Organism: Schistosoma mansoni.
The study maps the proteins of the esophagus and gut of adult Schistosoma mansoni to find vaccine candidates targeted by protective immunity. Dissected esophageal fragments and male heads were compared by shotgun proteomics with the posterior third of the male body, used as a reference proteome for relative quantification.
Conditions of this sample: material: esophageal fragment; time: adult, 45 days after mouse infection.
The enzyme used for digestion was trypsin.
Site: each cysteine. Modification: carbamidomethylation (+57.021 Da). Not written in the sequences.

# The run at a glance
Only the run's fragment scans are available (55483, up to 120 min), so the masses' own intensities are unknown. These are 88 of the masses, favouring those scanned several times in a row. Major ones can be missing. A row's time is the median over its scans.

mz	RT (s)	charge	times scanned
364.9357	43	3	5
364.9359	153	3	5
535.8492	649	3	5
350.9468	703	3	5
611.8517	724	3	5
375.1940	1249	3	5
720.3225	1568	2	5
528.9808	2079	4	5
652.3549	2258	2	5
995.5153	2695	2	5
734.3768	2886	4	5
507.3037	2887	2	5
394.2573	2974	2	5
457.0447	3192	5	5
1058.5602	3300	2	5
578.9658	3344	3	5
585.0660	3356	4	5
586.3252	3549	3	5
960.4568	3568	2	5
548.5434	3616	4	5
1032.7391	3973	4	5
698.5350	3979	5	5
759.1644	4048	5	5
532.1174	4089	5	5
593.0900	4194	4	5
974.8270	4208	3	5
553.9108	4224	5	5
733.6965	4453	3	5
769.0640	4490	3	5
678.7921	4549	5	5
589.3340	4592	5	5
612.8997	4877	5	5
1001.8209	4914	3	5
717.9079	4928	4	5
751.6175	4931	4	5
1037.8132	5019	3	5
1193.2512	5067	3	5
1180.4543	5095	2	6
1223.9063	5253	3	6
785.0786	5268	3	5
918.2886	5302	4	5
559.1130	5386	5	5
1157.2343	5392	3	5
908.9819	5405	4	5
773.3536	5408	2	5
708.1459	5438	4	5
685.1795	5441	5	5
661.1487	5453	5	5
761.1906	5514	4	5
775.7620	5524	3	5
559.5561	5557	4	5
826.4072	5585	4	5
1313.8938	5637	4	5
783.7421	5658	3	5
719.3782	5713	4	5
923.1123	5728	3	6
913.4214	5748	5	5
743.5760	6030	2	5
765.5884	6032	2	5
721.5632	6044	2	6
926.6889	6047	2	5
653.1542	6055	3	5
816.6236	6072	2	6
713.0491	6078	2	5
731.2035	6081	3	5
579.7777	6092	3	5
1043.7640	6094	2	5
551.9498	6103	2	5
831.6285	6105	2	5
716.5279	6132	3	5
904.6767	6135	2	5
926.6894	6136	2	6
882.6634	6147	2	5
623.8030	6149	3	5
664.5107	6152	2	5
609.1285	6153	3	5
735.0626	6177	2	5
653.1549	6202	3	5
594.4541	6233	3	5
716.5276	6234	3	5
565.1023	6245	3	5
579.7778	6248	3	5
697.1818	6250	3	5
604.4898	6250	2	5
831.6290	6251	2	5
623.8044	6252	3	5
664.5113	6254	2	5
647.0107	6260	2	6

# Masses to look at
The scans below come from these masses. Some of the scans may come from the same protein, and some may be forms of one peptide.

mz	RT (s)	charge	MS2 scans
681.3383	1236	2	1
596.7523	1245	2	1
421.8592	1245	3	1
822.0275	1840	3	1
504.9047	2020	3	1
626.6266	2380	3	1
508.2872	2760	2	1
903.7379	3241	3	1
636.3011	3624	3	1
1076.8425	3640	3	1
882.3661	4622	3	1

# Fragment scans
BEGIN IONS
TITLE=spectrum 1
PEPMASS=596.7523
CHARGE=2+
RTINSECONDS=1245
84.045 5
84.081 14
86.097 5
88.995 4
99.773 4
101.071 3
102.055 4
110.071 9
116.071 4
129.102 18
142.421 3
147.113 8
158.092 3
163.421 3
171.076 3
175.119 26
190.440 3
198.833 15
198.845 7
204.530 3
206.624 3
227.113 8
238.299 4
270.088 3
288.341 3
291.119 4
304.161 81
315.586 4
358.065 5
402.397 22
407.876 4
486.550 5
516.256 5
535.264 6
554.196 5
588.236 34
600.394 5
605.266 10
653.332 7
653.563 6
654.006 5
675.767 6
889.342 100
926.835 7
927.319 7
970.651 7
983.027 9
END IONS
Ions assigned:
y1	175.119
y2	304.161
y4	605.266
b5	588.236
b7	889.342
y1-NH3	158.092
b2-NH3	227.113
imm E-H2O	84.045
imm E	102.055
Candidate: SRDNDWDER 85%
Source protein: Putative arf gtpase-activating protein (A0A3Q0KTV1)

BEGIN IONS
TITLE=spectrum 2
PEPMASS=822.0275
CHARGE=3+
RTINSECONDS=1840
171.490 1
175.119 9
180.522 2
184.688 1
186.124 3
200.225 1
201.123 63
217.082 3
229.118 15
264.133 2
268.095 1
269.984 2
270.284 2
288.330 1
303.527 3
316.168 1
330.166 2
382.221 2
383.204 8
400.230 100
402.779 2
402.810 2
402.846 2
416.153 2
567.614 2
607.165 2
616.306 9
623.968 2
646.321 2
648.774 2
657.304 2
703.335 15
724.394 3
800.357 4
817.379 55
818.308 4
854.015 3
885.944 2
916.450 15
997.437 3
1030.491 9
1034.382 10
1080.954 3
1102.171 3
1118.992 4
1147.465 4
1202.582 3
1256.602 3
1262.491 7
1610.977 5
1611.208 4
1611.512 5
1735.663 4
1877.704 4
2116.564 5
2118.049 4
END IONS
Ions assigned:
y1	175.119
y3	400.230
y5	616.306
y6	703.335
y7	817.379
y8	916.450
y9	1030.491
y11	1202.582
b2	229.118
b3	330.166
b9	1147.465
b10	1262.491
y3-H2O	382.221
y3-NH3	383.204
y7-NH3	800.357
a2	201.123
int(TD)	217.082
Candidate: DITDECERQDTANVNSTDPQR 99%
Source protein: Putative arf gtpase-activating protein (A0A3Q0KTV1)

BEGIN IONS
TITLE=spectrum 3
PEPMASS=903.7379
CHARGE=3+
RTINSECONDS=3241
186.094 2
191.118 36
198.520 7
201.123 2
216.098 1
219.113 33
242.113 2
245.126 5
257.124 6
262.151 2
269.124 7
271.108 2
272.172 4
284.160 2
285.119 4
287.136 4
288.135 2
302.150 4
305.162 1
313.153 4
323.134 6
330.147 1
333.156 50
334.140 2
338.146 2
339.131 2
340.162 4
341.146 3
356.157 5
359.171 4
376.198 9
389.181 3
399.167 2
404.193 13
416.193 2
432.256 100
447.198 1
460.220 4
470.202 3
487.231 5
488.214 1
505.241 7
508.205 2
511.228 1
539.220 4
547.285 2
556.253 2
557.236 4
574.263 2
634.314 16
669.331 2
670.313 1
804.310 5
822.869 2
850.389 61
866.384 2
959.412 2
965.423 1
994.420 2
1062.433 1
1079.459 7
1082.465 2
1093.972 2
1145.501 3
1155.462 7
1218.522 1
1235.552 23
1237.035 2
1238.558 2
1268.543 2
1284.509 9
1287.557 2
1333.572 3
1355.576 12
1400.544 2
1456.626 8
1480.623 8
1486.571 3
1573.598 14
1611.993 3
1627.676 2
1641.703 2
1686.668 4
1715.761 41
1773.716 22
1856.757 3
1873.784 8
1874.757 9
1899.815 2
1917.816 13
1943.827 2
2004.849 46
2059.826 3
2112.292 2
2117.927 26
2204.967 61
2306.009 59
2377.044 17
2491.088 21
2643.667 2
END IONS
Ions assigned:
y2	262.151
y4	432.256
y5	547.285
y6	634.314
y8	850.389
y9	965.423
y10	1079.459
y11	1235.552
y14²⁺	822.869
y15	1715.761
y17	1917.816
y17²⁺	959.412
y18	2004.849
y19	2117.927
y20	2204.967
y21	2306.009
y22	2377.044
y23	2491.088
b2	219.113
b3	333.156
b4	404.193
b5	505.241
y2-NH3	245.126
y10-NH3	1062.433
y11-NH3	1218.522
y12-NH3	1333.572
y13-NH3	1480.623
y17-H2O	1899.815
y18-NH3²⁺	994.420
y20-H2O²⁺	1093.972
y23-H2O²⁺	1237.035
b5-H2O	487.231
b5-NH3	488.214
b6-H2O	574.263
b14-H2O	1456.626
a2	191.118
a3	305.162
a4	376.198
int(SI)	201.123
int(ANA)	257.124
int(NAT-H2O)	269.124
int(NAT)	287.136
int(DAF)	334.140
Candidate: FANATSISSDAFFDRNDSESDGLSR 99%
Source protein: Putative arf gtpase-activating protein (A0A3Q0KTV1)

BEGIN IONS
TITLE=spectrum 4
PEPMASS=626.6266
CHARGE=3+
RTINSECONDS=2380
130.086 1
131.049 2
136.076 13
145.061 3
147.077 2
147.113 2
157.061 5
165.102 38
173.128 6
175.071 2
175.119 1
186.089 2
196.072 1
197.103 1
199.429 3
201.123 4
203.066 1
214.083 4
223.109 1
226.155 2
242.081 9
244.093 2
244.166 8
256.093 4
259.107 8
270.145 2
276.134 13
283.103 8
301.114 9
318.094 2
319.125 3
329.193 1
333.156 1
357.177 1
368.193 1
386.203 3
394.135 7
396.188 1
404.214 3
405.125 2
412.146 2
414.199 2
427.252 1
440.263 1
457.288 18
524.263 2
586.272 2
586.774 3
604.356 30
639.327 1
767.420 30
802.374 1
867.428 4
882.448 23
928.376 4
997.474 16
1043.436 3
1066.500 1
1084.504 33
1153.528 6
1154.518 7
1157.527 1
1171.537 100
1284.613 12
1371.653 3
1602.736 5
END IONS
Ions assigned:
y1	147.113
y2	244.166
y4	457.288
y5	604.356
y6	767.420
y7	882.448
y8	997.474
y9	1084.504
y10	1171.537
y10²⁺	586.272
y11	1284.613
y12	1371.653
y15	1602.736
b2	276.134
b3	333.156
y1-NH3	130.086
y2-H2O	226.155
y4-NH3	440.263
y9-H2O	1066.500
y10-H2O	1153.528
y10-NH3	1154.518
b2-NH3	259.107
int(GS)	145.061
int(SS-CO)	147.077
int(SS-H2O)	157.061
int(SI-CO)	173.128
int(SS)	175.071
int(QG)	186.089
int(SI)	201.123
int(SD)	203.066
int(SDD)	318.094
int(GSSS)	319.125
int(SSDD)	405.125
int(YFGR)	524.263
imm Y	136.076
Candidate: FQGSSSISSDDYFGRPK 99%
Source protein: Putative arf gtpase-activating protein (A0A3Q0KTV1)

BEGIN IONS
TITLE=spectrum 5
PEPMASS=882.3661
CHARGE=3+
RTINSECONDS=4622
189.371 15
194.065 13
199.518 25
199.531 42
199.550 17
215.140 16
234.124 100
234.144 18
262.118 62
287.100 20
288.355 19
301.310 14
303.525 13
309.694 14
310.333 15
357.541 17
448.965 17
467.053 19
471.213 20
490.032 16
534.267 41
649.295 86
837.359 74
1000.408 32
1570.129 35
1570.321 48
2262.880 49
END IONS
Ions assigned:
y2	234.144
y5	534.267
y6	649.295
y8	837.359
y9	1000.408
b2	262.118
a2	234.124
Candidate: NFFDSGDDNLFGGSATYGMN[Deamidated]GGWSK 90%
Source protein: Putative arf gtpase-activating protein (A0A3Q0KTV1)

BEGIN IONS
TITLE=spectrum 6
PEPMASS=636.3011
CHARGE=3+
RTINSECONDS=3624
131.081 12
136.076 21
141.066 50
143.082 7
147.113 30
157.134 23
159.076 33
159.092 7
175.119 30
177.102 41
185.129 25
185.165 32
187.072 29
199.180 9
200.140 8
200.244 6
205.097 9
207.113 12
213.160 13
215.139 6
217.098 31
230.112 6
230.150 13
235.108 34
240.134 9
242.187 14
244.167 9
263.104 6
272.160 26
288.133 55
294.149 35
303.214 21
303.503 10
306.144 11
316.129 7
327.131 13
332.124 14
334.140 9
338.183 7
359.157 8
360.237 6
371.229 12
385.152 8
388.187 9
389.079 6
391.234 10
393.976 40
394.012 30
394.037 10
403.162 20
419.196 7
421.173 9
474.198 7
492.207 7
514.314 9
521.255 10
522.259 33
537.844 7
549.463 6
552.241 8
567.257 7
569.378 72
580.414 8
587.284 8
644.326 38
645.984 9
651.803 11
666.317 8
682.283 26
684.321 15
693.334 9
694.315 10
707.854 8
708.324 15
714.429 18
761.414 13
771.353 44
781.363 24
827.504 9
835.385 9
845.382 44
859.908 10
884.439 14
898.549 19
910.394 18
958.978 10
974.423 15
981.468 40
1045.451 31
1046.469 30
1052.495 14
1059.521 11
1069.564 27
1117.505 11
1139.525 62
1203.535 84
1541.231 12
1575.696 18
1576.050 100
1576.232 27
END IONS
Ions assigned:
y1	147.113
y2	294.149
y4	522.259
y6	708.324
y7	845.382
y8	974.423
y11	1203.535
y12²⁺	651.803
b2	187.072
b3	334.140
b4	421.173
b5	492.207
y2-CH4SO	230.150
y6-CH4SO	644.326
y9-CH4SO	981.468
y10-CH4SO	1052.495
b3-H2O	316.129
b4-H2O	403.162
b5-H2O	474.198
b6-H2O	587.284
b14-H2O²⁺	684.321
a2	159.076
a3	306.144
int(SAA)	230.112
int(SAI)	272.160
int(SAAE)	359.157
int(SAIV)	371.229
Candidate: ADFSAIVSAAEHADVEM[Oxidation]K 99%
Source protein: Putative arf gtpase-activating protein (A0A3Q0KTV1)

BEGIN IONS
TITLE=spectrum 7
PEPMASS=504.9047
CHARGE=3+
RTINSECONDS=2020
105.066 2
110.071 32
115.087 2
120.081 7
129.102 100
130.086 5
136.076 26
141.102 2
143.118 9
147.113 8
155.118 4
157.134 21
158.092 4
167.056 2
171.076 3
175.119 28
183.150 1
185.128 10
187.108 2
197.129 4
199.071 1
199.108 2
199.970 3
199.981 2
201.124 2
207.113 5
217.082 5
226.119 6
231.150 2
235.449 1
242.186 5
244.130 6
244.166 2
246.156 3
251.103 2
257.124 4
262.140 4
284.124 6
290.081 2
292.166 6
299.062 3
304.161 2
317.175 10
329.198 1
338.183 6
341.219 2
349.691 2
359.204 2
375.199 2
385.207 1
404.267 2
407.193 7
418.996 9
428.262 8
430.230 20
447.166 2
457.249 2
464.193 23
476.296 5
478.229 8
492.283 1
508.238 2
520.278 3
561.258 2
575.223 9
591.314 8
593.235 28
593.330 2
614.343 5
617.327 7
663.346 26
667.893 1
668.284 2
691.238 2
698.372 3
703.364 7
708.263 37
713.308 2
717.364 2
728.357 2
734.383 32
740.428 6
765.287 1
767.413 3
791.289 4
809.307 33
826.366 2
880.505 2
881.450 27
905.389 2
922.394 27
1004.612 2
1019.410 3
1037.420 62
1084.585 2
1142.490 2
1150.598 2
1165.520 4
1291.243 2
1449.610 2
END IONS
Ions assigned:
y1	175.119
y2	304.161
y3	464.193
y4	593.235
y5	708.263
y6	809.307
y7	922.394
y8	1037.420
y9	1165.520
b2	185.128
b5	591.314
y1-NH3	158.092
y3-NH3	447.166
y4-H2O	575.223
y5-NH3	691.238
y8-H2O	1019.410
a2	157.134
int(TD-H2O)	199.071
int(TD)	217.082
int(KD)	244.130
int(EC)	290.081
int(YK)	292.166
int(YKD)	407.193
int(AYKD)	478.229
int(YKDI)	520.278
imm Y	136.076
Candidate: LAYKDITDECER 99%
Source protein: Putative arf gtpase-activating protein (A0A3Q0KTV1)

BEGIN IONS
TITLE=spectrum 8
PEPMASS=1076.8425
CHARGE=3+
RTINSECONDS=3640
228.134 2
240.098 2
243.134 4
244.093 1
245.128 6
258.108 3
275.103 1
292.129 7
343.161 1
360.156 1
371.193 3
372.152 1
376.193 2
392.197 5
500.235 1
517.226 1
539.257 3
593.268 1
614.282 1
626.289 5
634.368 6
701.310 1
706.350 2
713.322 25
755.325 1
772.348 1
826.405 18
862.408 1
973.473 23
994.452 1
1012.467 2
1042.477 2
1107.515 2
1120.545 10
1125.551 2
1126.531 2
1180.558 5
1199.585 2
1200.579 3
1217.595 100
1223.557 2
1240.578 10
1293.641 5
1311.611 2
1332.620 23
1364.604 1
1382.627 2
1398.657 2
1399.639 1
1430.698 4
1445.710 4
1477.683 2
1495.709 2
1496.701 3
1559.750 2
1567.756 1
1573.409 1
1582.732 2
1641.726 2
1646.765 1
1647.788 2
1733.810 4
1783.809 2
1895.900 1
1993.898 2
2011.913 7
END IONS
Ions assigned:
y3	376.193
y4	539.257
y5	626.289
y6	713.322
y7	826.405
y8	973.473
y9	1120.545
y10	1217.595
y11	1332.620
y12	1445.710
y13	1559.750
y15	1733.810
y21²⁺	1180.558
b2	243.134
b3	371.193
b4	500.235
b5	614.282
b6	701.310
b7	772.348
b10	1107.515
b13	1382.627
b14	1495.709
b15	1582.732
b17	1783.809
b19	2011.913
y10-H2O	1199.585
y10-NH3	1200.579
b7-NH3	755.325
b13-H2O	1364.604
b14-H2O	1477.683
b19-H2O	1993.898
int(NL)	228.134
int(EQ-H2O)	240.098
int(EN)	244.093
int(PF)	245.128
int(EQ)	258.108
int(NLD)	343.161
int(DPF)	360.156
int(QEN)	372.152
int(PFF)	392.197
b14 isotope	1496.701
Candidate: IEQENSAPTHTSSLSSNLDPFFISSYSNR 99%
Source protein: Putative arf gtpase-activating protein (A0A3Q0KTV1)

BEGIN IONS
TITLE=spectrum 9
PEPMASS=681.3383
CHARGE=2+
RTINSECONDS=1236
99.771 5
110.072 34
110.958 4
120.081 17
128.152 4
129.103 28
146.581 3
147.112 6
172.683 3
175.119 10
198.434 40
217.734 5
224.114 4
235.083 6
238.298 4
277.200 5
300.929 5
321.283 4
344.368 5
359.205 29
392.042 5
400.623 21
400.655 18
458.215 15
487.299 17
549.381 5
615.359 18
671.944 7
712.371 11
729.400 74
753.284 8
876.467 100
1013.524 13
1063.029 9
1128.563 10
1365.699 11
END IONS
Ions assigned:
y1	175.119
y3	359.205
y4	487.299
y5	615.359
y6	729.400
y7	876.467
y8	1013.524
y6-NH3	712.371
imm H	110.072
imm F	120.081
Candidate: FSNHFNQKPSR 99%
Source protein: Putative arf gtpase-activating protein (A0A3Q0KTV1)

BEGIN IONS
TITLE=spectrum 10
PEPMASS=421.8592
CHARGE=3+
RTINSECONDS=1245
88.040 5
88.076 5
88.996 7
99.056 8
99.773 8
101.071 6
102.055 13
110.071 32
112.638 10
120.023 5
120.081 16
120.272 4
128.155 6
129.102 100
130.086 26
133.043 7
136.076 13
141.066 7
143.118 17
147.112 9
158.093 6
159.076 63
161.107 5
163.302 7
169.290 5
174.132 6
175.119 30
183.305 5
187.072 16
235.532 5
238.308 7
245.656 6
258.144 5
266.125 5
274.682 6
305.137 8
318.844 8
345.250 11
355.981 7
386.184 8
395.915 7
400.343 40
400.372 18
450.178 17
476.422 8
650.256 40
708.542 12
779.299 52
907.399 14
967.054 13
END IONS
Ions assigned:
y1	175.119
y3	450.178
y5	650.256
y6	779.299
y7	907.399
b2	187.072
y1-NH3	158.093
a1	88.040
a2	159.076
imm E	102.055
imm C(cam)	133.043
Candidate: DAGIKEAECDR 99%
Source protein: Putative flotillin-2 (A0A3Q0KEA0)

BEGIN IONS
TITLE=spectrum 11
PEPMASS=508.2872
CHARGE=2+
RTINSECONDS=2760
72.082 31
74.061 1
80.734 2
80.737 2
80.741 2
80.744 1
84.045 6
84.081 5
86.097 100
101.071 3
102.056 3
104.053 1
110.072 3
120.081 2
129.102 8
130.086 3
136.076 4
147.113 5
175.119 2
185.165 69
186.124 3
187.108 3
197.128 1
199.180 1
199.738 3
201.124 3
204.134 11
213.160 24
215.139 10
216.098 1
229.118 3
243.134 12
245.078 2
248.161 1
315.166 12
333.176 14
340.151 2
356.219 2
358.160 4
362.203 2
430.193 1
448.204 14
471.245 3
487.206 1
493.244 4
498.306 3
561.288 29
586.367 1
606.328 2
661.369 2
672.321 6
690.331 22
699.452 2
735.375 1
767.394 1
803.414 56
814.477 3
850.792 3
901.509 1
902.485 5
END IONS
Ions assigned:
y1	147.113
y2	204.134
y3	333.176
y4	448.204
y5	561.288
y6	690.331
y7	803.414
y8	902.485
b2	213.160
y1-H2O	129.102
y1-NH3	130.086
y2-H2O	186.124
y2-NH3	187.108
y3-H2O	315.166
y4-H2O	430.193
y6-H2O	672.321
a2	185.165
int(LD-CO)	201.124
int(LE-CO)	215.139
int(LD)	229.118
int(LE)	243.134
int(DE)	245.078
int(ELD-H2O)	340.151
int(LEL)	356.219
int(ELD)	358.160
int(LELD)	471.245
int(ELDE)	487.206
imm V	72.082
imm E-H2O	84.045
imm K-NH3	84.081
imm L/I	86.097
imm E	102.056
Candidate: LVLELDEGK 99%
Source protein: Putative arf gtpase-activating protein (A0A3Q0KTV1)

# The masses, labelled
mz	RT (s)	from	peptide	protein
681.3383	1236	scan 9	FSNHFNQKPSR	Putative arf gtpase-activating protein (A0A3Q0KTV1)
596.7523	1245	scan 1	SRDNDWDER	Putative arf gtpase-activating protein (A0A3Q0KTV1)
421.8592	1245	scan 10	DAGIKEAECDR	Putative flotillin-2 (A0A3Q0KEA0)
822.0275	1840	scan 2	DITDECERQDTANVNSTDPQR	Putative arf gtpase-activating protein (A0A3Q0KTV1)
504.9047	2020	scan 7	LAYKDITDECER	Putative arf gtpase-activating protein (A0A3Q0KTV1)
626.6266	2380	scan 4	FQGSSSISSDDYFGRPK	Putative arf gtpase-activating protein (A0A3Q0KTV1)
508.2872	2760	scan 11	LVLELDEGK	Putative arf gtpase-activating protein (A0A3Q0KTV1)
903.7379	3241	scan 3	FANATSISSDAFFDRNDSESDGLSR	Putative arf gtpase-activating protein (A0A3Q0KTV1)
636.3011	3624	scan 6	ADFSAIVSAAEHADVEM[Oxidation]K	Putative arf gtpase-activating protein (A0A3Q0KTV1)
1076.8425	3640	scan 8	IEQENSAPTHTSSLSSNLDPFFISSYSNR	Putative arf gtpase-activating protein (A0A3Q0KTV1)
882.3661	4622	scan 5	NFFDSGDDNLFGGSATYGMN[Deamidated]GGWSK	Putative arf gtpase-activating protein (A0A3Q0KTV1)

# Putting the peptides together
- Scans 1, 2, 3, 4, 5, 6, 7, 8, 9 and 11: 10 peptides of Putative arf gtpase-activating protein (A0A3Q0KTV1). These scans cover residues 134-142, 229-246, 272-296, 326-354, 360-384, 387-406 and 447-488 of its 532 residues.